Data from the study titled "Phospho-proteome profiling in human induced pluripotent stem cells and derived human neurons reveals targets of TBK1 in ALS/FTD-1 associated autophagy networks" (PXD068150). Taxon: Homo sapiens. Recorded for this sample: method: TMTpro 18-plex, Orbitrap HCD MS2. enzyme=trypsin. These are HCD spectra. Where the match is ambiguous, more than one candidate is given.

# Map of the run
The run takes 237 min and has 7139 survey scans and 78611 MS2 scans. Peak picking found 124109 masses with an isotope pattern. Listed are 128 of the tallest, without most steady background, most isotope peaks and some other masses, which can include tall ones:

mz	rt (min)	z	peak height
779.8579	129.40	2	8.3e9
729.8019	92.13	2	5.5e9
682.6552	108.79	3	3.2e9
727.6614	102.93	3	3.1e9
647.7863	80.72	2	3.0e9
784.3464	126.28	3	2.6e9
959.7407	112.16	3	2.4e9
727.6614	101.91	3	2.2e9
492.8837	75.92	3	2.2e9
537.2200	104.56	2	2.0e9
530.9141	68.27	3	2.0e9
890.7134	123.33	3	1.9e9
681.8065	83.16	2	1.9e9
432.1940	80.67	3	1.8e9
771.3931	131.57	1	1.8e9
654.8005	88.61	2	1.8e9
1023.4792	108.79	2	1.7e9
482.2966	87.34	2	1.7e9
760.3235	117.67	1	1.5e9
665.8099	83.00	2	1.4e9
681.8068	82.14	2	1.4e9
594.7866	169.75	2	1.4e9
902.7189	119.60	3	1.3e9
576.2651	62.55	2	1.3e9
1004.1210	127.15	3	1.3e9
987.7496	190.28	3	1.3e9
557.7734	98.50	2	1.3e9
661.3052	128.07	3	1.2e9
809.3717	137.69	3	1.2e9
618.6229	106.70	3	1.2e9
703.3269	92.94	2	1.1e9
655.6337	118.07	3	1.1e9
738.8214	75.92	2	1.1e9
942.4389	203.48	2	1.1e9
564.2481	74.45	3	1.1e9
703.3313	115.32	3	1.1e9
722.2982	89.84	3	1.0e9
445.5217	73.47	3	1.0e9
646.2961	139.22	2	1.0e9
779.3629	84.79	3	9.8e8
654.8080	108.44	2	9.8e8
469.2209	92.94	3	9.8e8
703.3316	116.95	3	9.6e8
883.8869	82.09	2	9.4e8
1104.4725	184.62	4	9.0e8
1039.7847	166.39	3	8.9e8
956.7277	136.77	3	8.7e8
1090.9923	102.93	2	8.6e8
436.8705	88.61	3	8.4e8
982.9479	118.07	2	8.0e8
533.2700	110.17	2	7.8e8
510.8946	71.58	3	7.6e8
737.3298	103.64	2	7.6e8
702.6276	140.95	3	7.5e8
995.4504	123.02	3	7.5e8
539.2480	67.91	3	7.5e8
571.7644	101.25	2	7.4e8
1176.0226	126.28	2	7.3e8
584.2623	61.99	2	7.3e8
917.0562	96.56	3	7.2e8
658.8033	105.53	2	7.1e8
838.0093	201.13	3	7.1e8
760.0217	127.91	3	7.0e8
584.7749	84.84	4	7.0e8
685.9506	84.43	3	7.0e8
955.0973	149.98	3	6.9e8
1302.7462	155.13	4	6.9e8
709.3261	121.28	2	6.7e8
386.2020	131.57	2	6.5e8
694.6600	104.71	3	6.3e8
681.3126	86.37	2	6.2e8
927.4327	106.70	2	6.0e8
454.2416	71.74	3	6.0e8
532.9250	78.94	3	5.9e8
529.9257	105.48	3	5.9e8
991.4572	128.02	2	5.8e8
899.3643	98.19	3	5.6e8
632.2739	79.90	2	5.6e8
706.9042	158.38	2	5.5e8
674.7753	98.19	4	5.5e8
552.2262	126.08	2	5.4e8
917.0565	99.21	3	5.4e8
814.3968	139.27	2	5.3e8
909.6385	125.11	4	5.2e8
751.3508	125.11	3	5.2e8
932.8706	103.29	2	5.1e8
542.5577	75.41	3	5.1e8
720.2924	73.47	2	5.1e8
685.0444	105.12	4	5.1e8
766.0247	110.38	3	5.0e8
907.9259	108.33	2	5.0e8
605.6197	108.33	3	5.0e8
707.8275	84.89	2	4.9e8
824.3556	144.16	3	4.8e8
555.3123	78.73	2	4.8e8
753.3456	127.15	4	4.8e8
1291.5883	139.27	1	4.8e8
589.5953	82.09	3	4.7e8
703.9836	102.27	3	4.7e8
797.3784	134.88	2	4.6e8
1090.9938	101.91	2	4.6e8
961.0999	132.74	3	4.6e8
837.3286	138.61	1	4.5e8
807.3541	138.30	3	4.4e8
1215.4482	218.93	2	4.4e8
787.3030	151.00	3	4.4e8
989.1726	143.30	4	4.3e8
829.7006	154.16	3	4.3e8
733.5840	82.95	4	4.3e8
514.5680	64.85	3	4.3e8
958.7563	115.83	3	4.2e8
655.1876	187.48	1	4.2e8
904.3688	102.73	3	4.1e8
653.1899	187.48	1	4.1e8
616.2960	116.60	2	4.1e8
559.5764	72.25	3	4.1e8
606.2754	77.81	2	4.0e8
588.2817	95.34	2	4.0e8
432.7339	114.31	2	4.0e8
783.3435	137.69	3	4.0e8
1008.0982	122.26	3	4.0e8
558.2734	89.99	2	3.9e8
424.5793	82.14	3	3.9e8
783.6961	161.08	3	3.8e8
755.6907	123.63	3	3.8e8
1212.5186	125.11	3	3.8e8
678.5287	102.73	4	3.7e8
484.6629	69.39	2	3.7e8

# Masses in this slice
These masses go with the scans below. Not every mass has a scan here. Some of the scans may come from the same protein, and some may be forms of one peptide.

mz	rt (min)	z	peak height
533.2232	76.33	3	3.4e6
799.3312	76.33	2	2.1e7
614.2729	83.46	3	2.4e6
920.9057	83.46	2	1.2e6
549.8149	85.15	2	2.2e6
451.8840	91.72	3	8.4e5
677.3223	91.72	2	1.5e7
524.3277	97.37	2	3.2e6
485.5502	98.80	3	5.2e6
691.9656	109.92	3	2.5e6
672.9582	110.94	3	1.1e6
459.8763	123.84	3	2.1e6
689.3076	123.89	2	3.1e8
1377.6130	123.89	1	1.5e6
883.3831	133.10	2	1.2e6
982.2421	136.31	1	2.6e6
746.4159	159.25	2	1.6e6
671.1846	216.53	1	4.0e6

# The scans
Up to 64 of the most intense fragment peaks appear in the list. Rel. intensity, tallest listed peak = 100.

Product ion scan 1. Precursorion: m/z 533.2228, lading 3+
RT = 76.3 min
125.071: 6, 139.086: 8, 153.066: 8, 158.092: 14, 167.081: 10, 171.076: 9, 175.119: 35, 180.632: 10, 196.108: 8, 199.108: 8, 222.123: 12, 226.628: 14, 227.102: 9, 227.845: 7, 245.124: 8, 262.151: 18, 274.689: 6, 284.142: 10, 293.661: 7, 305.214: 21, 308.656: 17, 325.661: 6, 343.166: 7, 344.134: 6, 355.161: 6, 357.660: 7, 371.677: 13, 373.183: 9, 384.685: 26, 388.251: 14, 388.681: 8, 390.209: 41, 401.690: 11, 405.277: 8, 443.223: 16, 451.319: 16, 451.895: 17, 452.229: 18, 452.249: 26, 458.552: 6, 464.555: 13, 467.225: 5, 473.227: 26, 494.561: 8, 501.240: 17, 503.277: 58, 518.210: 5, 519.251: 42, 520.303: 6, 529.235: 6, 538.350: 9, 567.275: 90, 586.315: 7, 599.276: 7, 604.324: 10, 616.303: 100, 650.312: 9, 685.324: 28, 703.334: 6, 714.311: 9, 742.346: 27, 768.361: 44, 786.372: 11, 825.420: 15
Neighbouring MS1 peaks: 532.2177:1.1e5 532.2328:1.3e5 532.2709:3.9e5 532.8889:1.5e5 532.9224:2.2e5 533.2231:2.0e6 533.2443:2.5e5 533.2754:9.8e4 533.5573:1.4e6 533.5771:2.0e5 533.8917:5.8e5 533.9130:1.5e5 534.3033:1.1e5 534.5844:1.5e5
Assigned peaks: 158.09: y1-NH3 | 175.12: y1 | 199.11: int. PE-CO | 227.10: int. PE | 245.12: y2-NH3 | 262.15: y2 | 305.21: cleaved tag | 308.66: y5(2+) | 343.17: y6-H3PO4(2+) | 355.16: int. PEQ | 373.18: y3-NH3 | 390.21: y3 | 452.25: b1 | 501.24: y4-H2O | 503.28: b2-CH4SO | 519.25: y4 | 567.28: b2 | 599.28: y5-NH3 | 616.30: y5 | 650.31: b3-CH4SO | 685.32: y6-H3PO4 | 714.31: b3 | 786.37: y7-H3PO4
Proposed sequence: [TMTpro]-M[Oxidation]DM[Oxidation]TS[Phospho]PEQSR
Chance of being right: 85%
Lower-ranked matches: [TMTpro]-M[Oxidation]DM[Oxidation]T[Phospho]SPEQSR 10%
The site of the modification is ambiguous.
From: Chromosome alignment-maintaining phosphoprotein 1 (CHAMP1, Q96JM3)

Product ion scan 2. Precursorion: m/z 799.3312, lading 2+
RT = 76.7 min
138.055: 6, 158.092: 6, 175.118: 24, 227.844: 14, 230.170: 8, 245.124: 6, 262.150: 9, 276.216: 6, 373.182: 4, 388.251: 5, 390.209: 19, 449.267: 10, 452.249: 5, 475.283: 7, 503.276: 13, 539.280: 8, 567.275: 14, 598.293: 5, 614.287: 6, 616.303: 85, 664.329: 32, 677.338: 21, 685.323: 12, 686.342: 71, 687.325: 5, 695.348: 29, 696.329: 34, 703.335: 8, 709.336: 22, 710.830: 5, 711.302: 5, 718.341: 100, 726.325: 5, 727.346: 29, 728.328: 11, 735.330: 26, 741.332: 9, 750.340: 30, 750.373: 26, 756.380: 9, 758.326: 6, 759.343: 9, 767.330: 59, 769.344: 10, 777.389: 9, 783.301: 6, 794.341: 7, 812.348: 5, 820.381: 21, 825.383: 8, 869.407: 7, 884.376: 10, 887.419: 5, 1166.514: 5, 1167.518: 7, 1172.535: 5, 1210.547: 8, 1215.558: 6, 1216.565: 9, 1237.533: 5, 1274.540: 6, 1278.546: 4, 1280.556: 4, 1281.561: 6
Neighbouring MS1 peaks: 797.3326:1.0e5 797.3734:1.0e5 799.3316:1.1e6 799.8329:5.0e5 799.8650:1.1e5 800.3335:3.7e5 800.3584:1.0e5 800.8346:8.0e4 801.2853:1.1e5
Same neutral mass as scan 1, at another charge and at about the same time. Recurring here: scan 1's b1, b2, y1, y2, y3 and y5.
Assigned peaks: 158.09: y1-NH3 | 175.12: y1 | 245.12: y2-NH3 | 262.15: y2 | 373.18: y3-NH3 | 390.21: y3 | 452.25: b1 | 503.28: b2-CH4SO | 539.28: a2 | 567.28: b2 | 598.29: y5-H2O | 616.30: y5 | 685.32: y6-H3PO4 | 750.34: precursor-H3PO4(2+) | 767.33: precursor-CH4SO(2+) | 783.30: y6 | 884.38: b5-H3PO4
Proposed sequence: [TMTpro]-M[Oxidation]DM[Oxidation]TS[Phospho]PEQSR
Chance of being right: 95%
From: Chromosome alignment-maintaining phosphoprotein 1 (CHAMP1, Q96JM3)

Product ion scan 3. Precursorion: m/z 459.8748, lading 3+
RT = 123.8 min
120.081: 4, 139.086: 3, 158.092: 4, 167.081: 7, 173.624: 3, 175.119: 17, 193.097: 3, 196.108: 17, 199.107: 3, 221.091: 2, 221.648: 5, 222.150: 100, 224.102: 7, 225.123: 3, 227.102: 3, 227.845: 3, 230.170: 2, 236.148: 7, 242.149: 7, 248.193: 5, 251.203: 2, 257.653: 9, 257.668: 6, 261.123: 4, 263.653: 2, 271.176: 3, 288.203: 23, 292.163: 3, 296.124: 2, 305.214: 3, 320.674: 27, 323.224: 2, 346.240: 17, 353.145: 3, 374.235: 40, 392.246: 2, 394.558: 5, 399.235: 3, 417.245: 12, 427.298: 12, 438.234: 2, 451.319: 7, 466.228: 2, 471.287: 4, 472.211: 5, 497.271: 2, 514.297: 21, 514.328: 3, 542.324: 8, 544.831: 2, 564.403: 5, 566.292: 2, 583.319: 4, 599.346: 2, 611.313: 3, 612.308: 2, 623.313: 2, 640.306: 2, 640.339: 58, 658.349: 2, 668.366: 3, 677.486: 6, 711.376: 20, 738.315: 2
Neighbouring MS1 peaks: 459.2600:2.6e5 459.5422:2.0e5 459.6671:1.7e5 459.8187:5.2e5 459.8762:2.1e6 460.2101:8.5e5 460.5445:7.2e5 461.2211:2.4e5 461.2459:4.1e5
Assigned peaks: 158.09: y1-NH3 | 175.12: y1 | 199.11: int. PE-CO | 227.10: int. PE | 257.65: y4(2+) | 271.18: y2-NH3 | 288.20: y2 | 292.16: y5-H3PO4(2+) | 305.21: cleaved tag | 320.67: y6-H3PO4(2+) | 399.24: y3-H2O | 417.25: y3 | 471.29: b2-H3PO4 | 472.21: b1 | 497.27: y4-NH3 | 514.30: y4 | 542.32: b3-H3PO4 | 583.32: y5-H3PO4 | 599.35: b4-H3PO4 | 612.31: a3 | 640.31: b3 | 640.34: y6-H3PO4 | 711.38: y7-H3PO4 | 738.32: y6
Proposed sequence: [TMTpro]-S[Phospho]PAGS[Phospho]PELR
Chance of being right: 99%
From: Chromosome alignment-maintaining phosphoprotein 1 (CHAMP1, Q96JM3)

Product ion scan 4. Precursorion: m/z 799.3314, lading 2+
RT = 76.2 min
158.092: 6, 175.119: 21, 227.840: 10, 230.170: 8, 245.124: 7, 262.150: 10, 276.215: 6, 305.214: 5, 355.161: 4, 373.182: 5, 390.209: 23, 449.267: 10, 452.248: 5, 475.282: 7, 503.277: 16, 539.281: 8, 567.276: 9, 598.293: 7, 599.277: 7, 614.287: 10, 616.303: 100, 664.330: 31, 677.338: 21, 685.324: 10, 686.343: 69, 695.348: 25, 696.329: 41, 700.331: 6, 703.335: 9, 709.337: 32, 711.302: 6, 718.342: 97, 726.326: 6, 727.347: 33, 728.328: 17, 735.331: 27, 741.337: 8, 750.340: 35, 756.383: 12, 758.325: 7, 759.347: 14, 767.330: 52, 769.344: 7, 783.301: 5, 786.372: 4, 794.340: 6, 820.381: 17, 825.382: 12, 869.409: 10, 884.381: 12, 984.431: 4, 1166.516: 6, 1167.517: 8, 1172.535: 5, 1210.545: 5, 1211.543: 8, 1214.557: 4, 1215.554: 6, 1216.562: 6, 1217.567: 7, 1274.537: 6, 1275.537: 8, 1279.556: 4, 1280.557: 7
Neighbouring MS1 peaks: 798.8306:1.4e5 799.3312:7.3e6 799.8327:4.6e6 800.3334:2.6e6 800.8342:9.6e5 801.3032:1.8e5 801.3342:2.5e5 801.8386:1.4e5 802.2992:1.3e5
The same precursor as scan 2. Shared peaks include scan 2's b1, b2, y1, y2, y3, y5 and y6.
Assigned peaks: 158.09: y1-NH3 | 175.12: y1 | 245.12: y2-NH3 | 262.15: y2 | 305.21: cleaved tag | 355.16: int. PEQ | 373.18: y3-NH3 | 390.21: y3 | 452.25: b1 | 503.28: b2-CH4SO | 539.28: a2 | 567.28: b2 | 598.29: y5-H2O | 599.28: y5-NH3 | 616.30: y5 | 685.32: y6-H3PO4 | 750.34: precursor-H3PO4(2+) | 767.33: precursor-CH4SO(2+) | 783.30: y6 | 786.37: y7-H3PO4 | 884.38: b5-H3PO4
Proposed sequence: [TMTpro]-M[Oxidation]DM[Oxidation]TS[Phospho]PEQSR
Chance of being right: 90%
Lower-ranked matches: [TMTpro]-M[Oxidation]DM[Oxidation]T[Phospho]SPEQSR 5%
The site of the modification is ambiguous.
From: Chromosome alignment-maintaining phosphoprotein 1 (CHAMP1, Q96JM3)

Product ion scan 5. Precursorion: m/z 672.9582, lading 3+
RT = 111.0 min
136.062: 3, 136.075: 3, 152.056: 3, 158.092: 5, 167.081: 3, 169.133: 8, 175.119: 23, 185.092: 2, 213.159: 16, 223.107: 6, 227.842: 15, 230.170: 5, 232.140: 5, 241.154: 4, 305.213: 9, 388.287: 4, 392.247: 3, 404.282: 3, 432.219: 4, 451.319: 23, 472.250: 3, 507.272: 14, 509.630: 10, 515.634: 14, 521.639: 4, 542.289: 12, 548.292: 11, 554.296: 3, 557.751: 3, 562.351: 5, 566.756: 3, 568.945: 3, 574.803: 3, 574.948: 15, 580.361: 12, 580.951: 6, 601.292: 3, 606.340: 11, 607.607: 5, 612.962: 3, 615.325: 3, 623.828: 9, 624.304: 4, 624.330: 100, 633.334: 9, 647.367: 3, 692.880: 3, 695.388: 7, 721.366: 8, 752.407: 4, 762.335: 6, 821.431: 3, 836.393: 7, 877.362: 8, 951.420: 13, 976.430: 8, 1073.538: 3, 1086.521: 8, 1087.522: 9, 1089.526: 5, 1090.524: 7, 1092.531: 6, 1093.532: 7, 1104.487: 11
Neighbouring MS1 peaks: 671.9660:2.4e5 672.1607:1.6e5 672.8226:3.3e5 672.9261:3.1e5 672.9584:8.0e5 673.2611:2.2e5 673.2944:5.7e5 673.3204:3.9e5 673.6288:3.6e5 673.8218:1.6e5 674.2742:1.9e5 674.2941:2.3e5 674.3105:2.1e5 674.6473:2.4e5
Assigned peaks: 305.21: cleaved tag | 392.25: b1 | 451.32: y1 | 507.27: b2 | 562.35: y2-H2O | 580.36: y2 | 606.34: b3 | 695.39: y3 | 721.37: b4 | 752.41: y4 | 821.43: y5-H3PO4 | 836.39: b5 | 951.42: b6
Proposed sequence: [TMTpro]-SDVDDDM[Oxidation]S[Phospho]GDEK[TMTpro]
Chance of being right: 99%
From: Ubiquitin carboxyl-terminal hydrolase 9X (USP9X, Q93008)

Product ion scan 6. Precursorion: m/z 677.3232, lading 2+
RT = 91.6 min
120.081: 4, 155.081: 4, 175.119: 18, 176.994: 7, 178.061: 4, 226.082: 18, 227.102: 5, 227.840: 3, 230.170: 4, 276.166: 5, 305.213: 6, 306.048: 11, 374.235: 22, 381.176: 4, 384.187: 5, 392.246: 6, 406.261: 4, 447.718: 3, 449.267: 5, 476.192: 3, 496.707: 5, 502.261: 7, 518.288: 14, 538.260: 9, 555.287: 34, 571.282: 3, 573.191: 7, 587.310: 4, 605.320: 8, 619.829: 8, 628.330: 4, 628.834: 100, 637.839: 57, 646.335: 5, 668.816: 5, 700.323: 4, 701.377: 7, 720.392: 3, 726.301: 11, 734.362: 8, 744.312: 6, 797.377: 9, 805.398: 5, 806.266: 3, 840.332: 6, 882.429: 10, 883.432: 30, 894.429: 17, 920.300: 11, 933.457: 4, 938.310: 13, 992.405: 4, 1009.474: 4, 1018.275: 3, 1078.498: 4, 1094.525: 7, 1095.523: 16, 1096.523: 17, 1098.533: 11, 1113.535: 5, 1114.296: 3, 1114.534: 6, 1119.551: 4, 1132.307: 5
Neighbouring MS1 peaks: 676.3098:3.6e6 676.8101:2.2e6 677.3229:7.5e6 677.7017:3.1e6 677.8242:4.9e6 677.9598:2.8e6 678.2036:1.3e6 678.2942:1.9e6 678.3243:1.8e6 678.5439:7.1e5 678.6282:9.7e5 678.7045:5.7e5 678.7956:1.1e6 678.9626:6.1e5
Assigned peaks: 175.12: y1 | 305.21: cleaved tag | 384.19: y3-NH3 | 538.26: y5-NH3 | 555.29: y5 | 628.33: precursor-H3PO4(2+) | 668.82: precursor-NH3(2+) | 701.38: b4-H3PO4 | 882.43: y8
Proposed sequence: [TMTpro]-S[Phospho]PTEPGPER
Chance of being right: 90%
From: Wee1-like protein kinase (WEE1, P30291)

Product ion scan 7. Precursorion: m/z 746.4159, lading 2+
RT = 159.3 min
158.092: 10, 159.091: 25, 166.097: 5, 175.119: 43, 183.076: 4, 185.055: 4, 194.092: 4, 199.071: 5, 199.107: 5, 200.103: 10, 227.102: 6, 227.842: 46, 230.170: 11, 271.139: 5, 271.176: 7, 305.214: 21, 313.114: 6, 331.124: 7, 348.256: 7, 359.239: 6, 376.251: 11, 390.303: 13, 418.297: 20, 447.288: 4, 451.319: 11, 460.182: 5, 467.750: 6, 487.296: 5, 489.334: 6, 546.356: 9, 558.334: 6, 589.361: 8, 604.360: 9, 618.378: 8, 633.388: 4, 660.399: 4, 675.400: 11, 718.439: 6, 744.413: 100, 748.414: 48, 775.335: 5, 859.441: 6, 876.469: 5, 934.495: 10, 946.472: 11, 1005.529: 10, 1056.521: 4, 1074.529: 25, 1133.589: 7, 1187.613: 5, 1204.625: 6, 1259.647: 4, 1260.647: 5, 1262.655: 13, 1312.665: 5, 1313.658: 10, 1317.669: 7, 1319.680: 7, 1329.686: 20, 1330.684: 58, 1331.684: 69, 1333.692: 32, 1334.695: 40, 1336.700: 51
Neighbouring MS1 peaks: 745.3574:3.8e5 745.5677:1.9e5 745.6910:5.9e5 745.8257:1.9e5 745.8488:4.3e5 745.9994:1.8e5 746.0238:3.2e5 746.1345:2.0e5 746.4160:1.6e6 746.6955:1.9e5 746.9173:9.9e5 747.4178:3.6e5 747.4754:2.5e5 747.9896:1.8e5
Assigned peaks: 158.09: y1-NH3 | 159.09: Imm-W | 175.12: y1 | 200.10: int. AQ | 271.14: int. AQA | 271.18: y2-NH3 | 305.21: cleaved tag | 313.11: int. QSD-H2O | 331.12: int. QSD | 359.24: y3 | 390.30: a1 | 418.30: b1 | 460.18: int. SDWA | 487.30: y4 | 546.36: b2 | 558.33: y5 | 633.39: b3 | 744.41: y6 | 748.41: b4 | 859.44: y7 | 934.50: b5 | 946.47: y8 | 1005.53: b6 | 1056.52: y9-H2O | 1074.53: y9 | 1133.59: b7 | 1204.63: b8
Proposed sequence: [TMTpro]-IQSDWAQALR
Chance of being right: 99%
From: Proteasomal ATPase-associated factor 1 (PAAF1, Q9BRP4)

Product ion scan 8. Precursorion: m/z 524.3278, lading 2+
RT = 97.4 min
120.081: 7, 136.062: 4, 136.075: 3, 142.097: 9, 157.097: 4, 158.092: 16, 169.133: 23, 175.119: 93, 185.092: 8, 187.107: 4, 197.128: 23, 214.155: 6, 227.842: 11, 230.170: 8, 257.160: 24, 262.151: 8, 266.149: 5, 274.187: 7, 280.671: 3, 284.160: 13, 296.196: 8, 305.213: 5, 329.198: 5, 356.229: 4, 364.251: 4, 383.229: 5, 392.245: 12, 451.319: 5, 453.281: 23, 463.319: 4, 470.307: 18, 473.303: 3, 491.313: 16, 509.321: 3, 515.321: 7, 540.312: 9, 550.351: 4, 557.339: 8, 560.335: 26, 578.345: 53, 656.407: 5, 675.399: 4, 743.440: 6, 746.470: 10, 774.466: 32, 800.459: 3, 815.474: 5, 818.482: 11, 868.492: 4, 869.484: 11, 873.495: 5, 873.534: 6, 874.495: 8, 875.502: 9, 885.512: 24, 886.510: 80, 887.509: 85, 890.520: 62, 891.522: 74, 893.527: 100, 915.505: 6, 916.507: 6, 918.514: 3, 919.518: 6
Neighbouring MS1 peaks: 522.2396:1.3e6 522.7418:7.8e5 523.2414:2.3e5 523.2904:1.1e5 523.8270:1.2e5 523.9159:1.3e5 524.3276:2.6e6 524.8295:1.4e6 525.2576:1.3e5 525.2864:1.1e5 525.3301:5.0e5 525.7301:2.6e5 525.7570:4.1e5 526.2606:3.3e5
Assigned peaks: 158.09: y1-NH3 | 175.12: y1 | 257.16: y2-NH3 | 266.15: int. VSP-H2O | 274.19: y2 | 284.16: int. VSP | 296.20: int. PVV | 305.21: cleaved tag | 356.23: y3-NH3 | 364.25: a1 | 383.23: int. VSPV | 392.25: b1 | 453.28: y4-NH3 | 463.32: a2 | 470.31: y4 | 473.30: b2-H2O | 491.31: b2 | 515.32: precursor-H2O(2+) | 540.31: y5-NH3 | 550.35: a3 | 557.34: y5 | 560.34: b3-H2O | 578.35: b3 | 656.41: y6 | 675.40: b4 | 746.47: a5 | 774.47: b5 | 873.53: b6
Proposed sequence: [TMTpro]-SVSPVVR
Chance of being right: 99%
From: Elongation factor 2 (EEF2, P13639)

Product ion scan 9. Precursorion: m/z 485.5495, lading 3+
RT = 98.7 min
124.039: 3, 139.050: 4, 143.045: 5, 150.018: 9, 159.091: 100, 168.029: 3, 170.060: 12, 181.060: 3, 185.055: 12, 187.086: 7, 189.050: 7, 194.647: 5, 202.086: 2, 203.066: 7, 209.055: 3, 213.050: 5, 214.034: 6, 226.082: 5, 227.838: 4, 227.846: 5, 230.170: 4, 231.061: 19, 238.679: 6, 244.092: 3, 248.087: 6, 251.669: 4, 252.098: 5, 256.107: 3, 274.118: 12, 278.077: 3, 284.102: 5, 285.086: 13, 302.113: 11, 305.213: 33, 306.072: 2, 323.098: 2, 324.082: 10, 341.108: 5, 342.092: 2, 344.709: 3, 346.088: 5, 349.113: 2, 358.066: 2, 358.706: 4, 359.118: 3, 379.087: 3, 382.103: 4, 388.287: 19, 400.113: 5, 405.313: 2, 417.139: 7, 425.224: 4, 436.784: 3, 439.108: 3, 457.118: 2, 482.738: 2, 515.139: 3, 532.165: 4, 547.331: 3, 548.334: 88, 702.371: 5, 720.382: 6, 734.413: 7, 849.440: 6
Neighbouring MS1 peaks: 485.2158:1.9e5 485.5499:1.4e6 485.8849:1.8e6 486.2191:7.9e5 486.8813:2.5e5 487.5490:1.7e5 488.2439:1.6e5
Assigned peaks: 159.09: Imm-W | 231.06: y2-NH3 | 244.09: int. DQ | 248.09: y2 | 274.12: int. DW-CO | 302.11: int. DW | 305.21: cleaved tag | 346.09: int. DDD | 358.71: b3-H2O(2+) | 359.12: y3-NH3 | 405.31: a1 | 417.14: int. DWD | 425.22: b4(2+) | 482.74: b5(2+) | 532.17: int. DWDD | 548.33: b2 | 734.41: b3 | 849.44: b4
Proposed sequence: K[TMTpro]DWDDDQND
Chance of being right: 60%
From: T-complex protein 1 subunit theta (CCT8, P50990), if the peptide is right

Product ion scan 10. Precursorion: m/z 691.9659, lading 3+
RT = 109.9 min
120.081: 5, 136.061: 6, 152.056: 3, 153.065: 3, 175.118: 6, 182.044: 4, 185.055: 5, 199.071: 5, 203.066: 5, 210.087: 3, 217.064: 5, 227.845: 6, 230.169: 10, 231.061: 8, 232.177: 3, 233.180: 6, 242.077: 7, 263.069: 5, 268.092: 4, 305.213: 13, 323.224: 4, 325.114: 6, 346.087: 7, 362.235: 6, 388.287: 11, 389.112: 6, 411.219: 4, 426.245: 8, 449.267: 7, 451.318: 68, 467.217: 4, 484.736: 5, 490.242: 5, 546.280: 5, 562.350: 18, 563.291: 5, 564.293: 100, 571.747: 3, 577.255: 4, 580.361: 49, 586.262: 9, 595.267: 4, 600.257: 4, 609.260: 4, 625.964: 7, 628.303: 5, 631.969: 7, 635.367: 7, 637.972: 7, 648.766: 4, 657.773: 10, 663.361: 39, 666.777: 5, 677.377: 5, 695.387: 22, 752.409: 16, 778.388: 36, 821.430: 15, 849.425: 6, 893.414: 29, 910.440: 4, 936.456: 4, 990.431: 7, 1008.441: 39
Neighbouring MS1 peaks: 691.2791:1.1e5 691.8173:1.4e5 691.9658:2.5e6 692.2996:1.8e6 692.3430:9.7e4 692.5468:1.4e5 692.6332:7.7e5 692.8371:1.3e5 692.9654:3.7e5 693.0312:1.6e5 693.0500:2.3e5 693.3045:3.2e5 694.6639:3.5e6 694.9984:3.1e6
Against scan 5, the neutral mass is about 57.02 Da heavier. The peaks in common include that scan's y1, y2, y3 and y4. Moved by the same mass: that scan's b1 to 449.27 (b2 here), b2 to 564.29 (b3 here), b3 to 663.36 (b4 here), b4 to 778.39 (b5 here), b5 to 893.41 (b6 here).
Assigned peaks: 185.06: int. SD-H2O | 203.07: int. SD | 231.06: int. DD | 263.07: int. DM[Oxidation] | 305.21: cleaved tag | 346.09: int. DDD | 362.24: b1 | 411.22: y5-H3PO4(2+) | 449.27: b2 | 451.32: y1 | 484.74: y6-H3PO4(2+) | 546.28: b3-H2O | 562.35: y2-H2O | 564.29: b3 | 580.36: y2 | 635.37: a4 | 663.36: b4 | 677.38: y3-H2O | 695.39: y3 | 752.41: y4 | 778.39: b5 | 821.43: y5-H3PO4 | 893.41: b6 | 990.43: b7-H2O | 1008.44: b7
Proposed sequence: [TMTpro]-GSDVDDDM[Oxidation]S[Phospho]GDEK[TMTpro]
Chance of being right: 99%
From: Ubiquitin carboxyl-terminal hydrolase 9X (USP9X, Q93008)

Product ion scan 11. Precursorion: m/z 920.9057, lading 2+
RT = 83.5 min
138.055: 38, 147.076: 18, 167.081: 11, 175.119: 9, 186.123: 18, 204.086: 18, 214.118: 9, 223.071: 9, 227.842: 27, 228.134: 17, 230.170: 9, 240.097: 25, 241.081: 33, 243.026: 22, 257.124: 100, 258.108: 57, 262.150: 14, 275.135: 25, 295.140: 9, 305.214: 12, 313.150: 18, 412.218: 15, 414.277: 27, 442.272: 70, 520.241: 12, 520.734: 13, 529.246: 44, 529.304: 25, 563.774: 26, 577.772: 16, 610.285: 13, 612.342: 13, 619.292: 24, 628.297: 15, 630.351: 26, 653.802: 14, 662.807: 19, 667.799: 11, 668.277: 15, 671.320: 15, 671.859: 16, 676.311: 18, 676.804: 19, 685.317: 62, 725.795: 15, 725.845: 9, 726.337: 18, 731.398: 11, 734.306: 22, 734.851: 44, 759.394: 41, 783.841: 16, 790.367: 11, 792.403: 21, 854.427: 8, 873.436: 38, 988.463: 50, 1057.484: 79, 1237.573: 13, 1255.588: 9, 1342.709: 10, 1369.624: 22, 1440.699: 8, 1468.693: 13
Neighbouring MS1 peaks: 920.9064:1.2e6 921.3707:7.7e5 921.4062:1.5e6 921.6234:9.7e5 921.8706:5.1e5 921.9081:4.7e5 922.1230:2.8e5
Assigned peaks: 147.08: y1 | 186.12: int. NV-CO | 214.12: int. NV | 228.13: int. VQ | 257.12: y2-H2O | 258.11: y2-NH3 | 275.14: y2 | 295.14: int. PTN-H2O | 305.21: cleaved tag | 313.15: int. PTN | 412.22: int. PTNV | 414.28: a1 | 442.27: b1 | 529.25: b7-H3PO4(2+) | 529.30: b2 | 577.77: b8-H3PO4(2+) | 612.34: b3-H2O | 628.30: b9-H3PO4(2+) | 630.35: b3 | 668.28: b9-H2O(2+) | 685.32: b10-H3PO4(2+) | 725.80: b10-NH3(2+) | 731.40: a4 | 734.31: b10(2+) | 734.85: b11-H3PO4(2+) | 759.39: b4 | 783.84: b11(2+) | 873.44: b5 | 988.46: b6 | 1057.48: b7-H3PO4 | 1255.59: b9-H3PO4 | 1369.62: b10-H3PO4 | 1468.69: b11-H3PO4
Proposed sequence: [TMTpro]-HSTENDS[Phospho]PTNVQQ
Chance of being right: 99%
From: Protein farnesyltransferase/geranylgeranyltransferase type-1 subunit alpha (FNTA, P49354)

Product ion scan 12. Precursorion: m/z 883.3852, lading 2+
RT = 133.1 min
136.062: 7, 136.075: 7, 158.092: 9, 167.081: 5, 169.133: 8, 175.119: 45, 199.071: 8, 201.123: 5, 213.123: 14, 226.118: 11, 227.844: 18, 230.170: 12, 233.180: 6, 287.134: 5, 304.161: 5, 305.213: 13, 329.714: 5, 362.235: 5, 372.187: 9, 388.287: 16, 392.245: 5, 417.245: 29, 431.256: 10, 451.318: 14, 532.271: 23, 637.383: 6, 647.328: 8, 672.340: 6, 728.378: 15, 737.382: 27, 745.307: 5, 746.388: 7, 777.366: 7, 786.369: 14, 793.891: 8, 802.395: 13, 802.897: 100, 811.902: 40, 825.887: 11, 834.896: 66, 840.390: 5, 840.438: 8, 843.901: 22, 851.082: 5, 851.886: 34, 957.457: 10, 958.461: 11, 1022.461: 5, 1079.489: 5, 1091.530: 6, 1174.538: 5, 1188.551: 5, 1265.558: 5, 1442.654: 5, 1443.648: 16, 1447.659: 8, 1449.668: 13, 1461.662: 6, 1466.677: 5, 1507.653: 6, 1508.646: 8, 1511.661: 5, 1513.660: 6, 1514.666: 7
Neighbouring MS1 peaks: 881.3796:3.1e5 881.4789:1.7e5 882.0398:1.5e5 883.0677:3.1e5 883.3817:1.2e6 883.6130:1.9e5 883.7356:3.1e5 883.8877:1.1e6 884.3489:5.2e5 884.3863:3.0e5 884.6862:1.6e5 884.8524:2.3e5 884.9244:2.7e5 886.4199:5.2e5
Assigned peaks: 158.09: y1-NH3 | 175.12: y1 | 287.13: y2-NH3 | 304.16: y2 | 305.21: cleaved tag | 362.24: b1 | 417.25: y3 | 431.26: b2-H3PO4 | 532.27: y4 | 647.33: b4-H3PO4 | 745.31: b4 | 957.46: y8-CH4SO | 958.46: y8-CH4SO M+1
Proposed sequence: [TMTpro]-GS[Phospho]TDNLM[Oxidation]DDIER
Chance of being right: 85%
Lower-ranked matches: [TMTpro]-GST[Phospho]DNLM[Oxidation]DDIER 10%
The site of the modification is ambiguous.
From: T-complex protein 1 subunit theta (CCT8, P50990)

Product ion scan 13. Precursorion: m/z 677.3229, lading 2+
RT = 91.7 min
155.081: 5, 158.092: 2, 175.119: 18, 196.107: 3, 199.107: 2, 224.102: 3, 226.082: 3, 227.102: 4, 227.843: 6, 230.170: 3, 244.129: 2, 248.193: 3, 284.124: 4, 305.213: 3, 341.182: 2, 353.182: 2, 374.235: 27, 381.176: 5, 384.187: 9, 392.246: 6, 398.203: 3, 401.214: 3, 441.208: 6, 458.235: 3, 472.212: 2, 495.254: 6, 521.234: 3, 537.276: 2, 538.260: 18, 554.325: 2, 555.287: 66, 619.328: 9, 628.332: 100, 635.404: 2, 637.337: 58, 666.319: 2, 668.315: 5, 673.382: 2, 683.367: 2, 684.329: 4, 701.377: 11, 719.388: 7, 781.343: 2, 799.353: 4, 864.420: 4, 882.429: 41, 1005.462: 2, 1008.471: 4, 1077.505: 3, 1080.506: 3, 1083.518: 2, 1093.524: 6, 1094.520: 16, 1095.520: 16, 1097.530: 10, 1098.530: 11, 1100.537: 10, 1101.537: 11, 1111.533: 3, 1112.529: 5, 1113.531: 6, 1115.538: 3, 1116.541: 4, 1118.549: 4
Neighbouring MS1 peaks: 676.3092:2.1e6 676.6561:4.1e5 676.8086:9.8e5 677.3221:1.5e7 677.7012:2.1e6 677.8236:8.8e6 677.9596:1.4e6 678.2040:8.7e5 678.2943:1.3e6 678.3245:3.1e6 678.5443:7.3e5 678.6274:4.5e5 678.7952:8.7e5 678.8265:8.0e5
The same precursor as scan 6 and at about the same time. Recurring here: scan 6's y1, y5 and y8.
Assigned peaks: 155.08: int. PG | 158.09: y1-NH3 | 175.12: y1 | 199.11: int. PT | 227.10: int. EP | 284.12: int. EPG | 305.21: cleaved tag | 381.18: int. EPGP | 384.19: y3-NH3 | 401.21: y3 | 441.21: y4-NH3 | 458.24: y4 | 472.21: b1 | 537.28: y5-H2O | 538.26: y5-NH3 | 555.29: y5 | 628.33: precursor-H3PO4(2+) | 666.32: y6-H2O | 668.32: precursor-H2O(2+) | 684.33: y6 | 701.38: b4-H3PO4 | 781.34: b4-H2O | 799.35: b4 | 864.42: y8-H2O | 882.43: y8
Proposed sequence: [TMTpro]-S[Phospho]PTEPGPER
Chance of being right: 99%
From: Wee1-like protein kinase (WEE1, P30291)

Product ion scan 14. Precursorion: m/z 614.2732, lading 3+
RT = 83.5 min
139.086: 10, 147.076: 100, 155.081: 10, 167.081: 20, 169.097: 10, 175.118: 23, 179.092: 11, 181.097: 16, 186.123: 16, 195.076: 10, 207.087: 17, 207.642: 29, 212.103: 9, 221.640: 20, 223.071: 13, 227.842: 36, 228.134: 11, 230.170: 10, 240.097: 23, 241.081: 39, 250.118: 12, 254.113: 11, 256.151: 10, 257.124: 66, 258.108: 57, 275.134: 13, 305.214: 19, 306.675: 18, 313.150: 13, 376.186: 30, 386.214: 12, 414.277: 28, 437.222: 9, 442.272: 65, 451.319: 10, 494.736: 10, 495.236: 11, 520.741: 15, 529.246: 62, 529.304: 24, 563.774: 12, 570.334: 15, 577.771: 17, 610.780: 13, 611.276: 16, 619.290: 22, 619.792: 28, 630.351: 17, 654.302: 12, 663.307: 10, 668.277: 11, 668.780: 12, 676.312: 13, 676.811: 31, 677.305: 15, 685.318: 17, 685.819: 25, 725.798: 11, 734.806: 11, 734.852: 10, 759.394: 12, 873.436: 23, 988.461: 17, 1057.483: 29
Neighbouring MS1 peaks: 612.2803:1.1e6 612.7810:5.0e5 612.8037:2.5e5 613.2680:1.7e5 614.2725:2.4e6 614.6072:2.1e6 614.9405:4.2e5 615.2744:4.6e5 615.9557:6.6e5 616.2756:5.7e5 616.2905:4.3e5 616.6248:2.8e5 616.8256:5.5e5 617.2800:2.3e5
The same neutral mass as scan 11, in a different charge state and at about the same time. Recurring here: scan 11's b1, b2, b3, b4, b5, b6, y1 and y2.
Assigned peaks: 147.08: y1 | 221.64: b1(2+) | 228.13: int. VQ | 256.15: b2-H2O(2+) | 257.12: y2-H2O | 258.11: y2-NH3 | 275.13: y2 | 305.21: cleaved tag | 306.68: b3-H2O(2+) | 313.15: int. PTN | 414.28: a1 | 437.22: b5(2+) | 442.27: b1 | 494.74: b6(2+) | 495.24: b6(2+) M+1 | 529.25: b7-H3PO4(2+) | 529.30: b2 | 577.77: b8-H3PO4(2+) | 630.35: b3 | 668.28: b9-H2O(2+) | 668.78: b9-H2O(2+) M+1 | 685.32: b10-H3PO4(2+) | 685.82: b10-H3PO4(2+) M+1 | 725.80: b10-NH3(2+) | 734.85: b11-H3PO4(2+) | 759.39: b4 | 873.44: b5 | 988.46: b6 | 1057.48: b7-H3PO4
Proposed sequence: [TMTpro]-HSTENDS[Phospho]PTNVQQ
Chance of being right: 99%
From: Protein farnesyltransferase/geranylgeranyltransferase type-1 subunit alpha (FNTA, P49354)

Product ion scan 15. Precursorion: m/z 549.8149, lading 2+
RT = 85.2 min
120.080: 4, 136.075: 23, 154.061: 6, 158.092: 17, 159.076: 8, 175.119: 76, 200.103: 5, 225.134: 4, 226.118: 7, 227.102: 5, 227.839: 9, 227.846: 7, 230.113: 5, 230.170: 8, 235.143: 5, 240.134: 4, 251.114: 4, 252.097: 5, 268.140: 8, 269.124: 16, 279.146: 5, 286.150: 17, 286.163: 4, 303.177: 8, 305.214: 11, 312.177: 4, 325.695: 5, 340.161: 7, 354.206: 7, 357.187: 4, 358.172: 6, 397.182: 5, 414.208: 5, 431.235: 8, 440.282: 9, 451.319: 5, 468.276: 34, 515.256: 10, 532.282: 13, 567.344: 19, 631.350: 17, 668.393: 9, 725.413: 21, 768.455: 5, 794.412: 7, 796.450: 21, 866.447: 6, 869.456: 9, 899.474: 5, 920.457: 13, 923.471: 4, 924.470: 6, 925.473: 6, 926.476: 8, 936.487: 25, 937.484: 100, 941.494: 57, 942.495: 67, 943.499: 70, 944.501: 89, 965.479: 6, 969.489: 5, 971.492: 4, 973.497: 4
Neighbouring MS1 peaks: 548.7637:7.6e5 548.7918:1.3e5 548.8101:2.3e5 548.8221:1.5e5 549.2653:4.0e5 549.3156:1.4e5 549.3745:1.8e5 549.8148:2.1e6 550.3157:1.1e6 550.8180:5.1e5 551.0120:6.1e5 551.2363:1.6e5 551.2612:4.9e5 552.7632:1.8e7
Assigned peaks: 136.08: Imm-Y | 158.09: y1-NH3 | 175.12: y1 | 230.11: int. TGA | 286.15: y2-NH3 | 303.18: y2 | 305.21: cleaved tag | 357.19: y3-NH3 | 358.17: int. TGAQ | 414.21: y4-NH3 | 431.24: y4 | 440.28: a1 | 468.28: b1 | 515.26: y5-NH3 | 532.28: y5 | 567.34: b2 | 631.35: y6 | 668.39: b3 | 725.41: b4 | 768.46: a5 | 796.45: b5
Proposed sequence: [TMTpro]-YVTGAQR
Chance of being right: 99%
From: Centromere/kinetochore protein zw10 homolog (ZW10, O43264)

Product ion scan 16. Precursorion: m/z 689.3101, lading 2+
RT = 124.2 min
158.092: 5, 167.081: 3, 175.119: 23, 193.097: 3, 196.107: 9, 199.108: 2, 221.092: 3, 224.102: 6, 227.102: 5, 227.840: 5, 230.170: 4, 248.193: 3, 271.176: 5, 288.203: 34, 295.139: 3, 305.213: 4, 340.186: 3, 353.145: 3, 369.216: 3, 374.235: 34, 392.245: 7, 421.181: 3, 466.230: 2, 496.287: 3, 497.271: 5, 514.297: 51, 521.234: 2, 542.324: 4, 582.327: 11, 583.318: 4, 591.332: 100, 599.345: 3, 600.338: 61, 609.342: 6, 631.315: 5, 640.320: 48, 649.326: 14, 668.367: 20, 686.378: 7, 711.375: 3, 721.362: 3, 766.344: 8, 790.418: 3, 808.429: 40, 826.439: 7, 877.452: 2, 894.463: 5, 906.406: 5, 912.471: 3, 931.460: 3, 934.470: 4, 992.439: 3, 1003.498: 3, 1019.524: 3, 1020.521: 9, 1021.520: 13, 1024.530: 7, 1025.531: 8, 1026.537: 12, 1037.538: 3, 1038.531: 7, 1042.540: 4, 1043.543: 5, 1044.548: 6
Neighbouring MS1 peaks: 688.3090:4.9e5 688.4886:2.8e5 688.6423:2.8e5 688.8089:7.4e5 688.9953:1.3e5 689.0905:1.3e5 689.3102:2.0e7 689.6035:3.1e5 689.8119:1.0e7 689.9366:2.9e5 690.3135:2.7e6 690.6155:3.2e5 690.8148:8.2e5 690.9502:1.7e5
The same neutral mass as scan 3, in a different charge state and at about the same time. The peaks in common include that scan's y1, y2 and y4.
Assigned peaks: 158.09: y1-NH3 | 175.12: y1 | 271.18: y2-NH3 | 288.20: y2 | 305.21: cleaved tag | 340.19: int. PEL | 496.29: y4-H2O | 497.27: y4-NH3 | 514.30: y4 | 542.32: b3-H3PO4 | 583.32: y5-H3PO4 | 599.35: b4-H3PO4 | 640.32: precursor-H3PO4(2+) | 711.38: y7-H3PO4 | 766.34: b5-H3PO4 | 808.43: y8-H3PO4 | 906.41: y8 | 992.44: b7-H3PO4
Proposed sequence: [TMTpro]-S[Phospho]PAGS[Phospho]PELR
Chance of being right: 99%
From: Chromosome alignment-maintaining phosphoprotein 1 (CHAMP1, Q96JM3)

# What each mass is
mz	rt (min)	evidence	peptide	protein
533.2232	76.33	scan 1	[TMTpro]-M[Oxidation]DM[Oxidation]TS[Phospho]PEQSR (site uncertain)	CHAMP1
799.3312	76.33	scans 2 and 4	[TMTpro]-M[Oxidation]DM[Oxidation]TS[Phospho]PEQSR	CHAMP1
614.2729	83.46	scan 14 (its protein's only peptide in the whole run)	[TMTpro]-HSTENDS[Phospho]PTNVQQ	FNTA (rests on one peptide)
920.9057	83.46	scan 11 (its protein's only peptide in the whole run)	[TMTpro]-HSTENDS[Phospho]PTNVQQ	FNTA (rests on one peptide)
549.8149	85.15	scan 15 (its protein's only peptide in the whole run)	[TMTpro]-YVTGAQR	ZW10 (rests on one peptide)
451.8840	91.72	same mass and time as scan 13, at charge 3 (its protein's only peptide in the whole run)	[TMTpro]-S[Phospho]PTEPGPER	WEE1 (rests on one peptide)
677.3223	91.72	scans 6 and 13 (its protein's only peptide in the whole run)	[TMTpro]-S[Phospho]PTEPGPER	WEE1 (rests on one peptide)
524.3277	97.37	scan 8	[TMTpro]-SVSPVVR	EEF2
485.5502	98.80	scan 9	K[TMTpro]DWDDDQND (uncertain)	CCT8, if the peptide is right
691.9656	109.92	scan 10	[TMTpro]-GSDVDDDM[Oxidation]S[Phospho]GDEK[TMTpro]	USP9X
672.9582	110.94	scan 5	[TMTpro]-SDVDDDM[Oxidation]S[Phospho]GDEK[TMTpro]	USP9X
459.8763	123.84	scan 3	[TMTpro]-S[Phospho]PAGS[Phospho]PELR	CHAMP1
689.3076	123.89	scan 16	[TMTpro]-S[Phospho]PAGS[Phospho]PELR	CHAMP1
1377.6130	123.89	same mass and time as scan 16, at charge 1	[TMTpro]-S[Phospho]PAGS[Phospho]PELR	CHAMP1
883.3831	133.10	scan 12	[TMTpro]-GS[Phospho]TDNLM[Oxidation]DDIER (site uncertain)	CCT8
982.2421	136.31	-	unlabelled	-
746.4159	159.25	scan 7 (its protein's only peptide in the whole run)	[TMTpro]-IQSDWAQALR	PAAF1 (rests on one peptide)
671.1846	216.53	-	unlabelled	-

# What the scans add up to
- Scans 1, 2, 3, 4 and 16: 2 peptides of Chromosome alignment-maintaining phosphoprotein 1 (CHAMP1, Q96JM3). These scans cover residues 432-440 and 671-680 of its 812 residues.
- Scans 5 and 10: 2 peptides of Ubiquitin carboxyl-terminal hydrolase 9X (USP9X, Q93008). These scans cover residues 1592-1604 of its 2554 residues.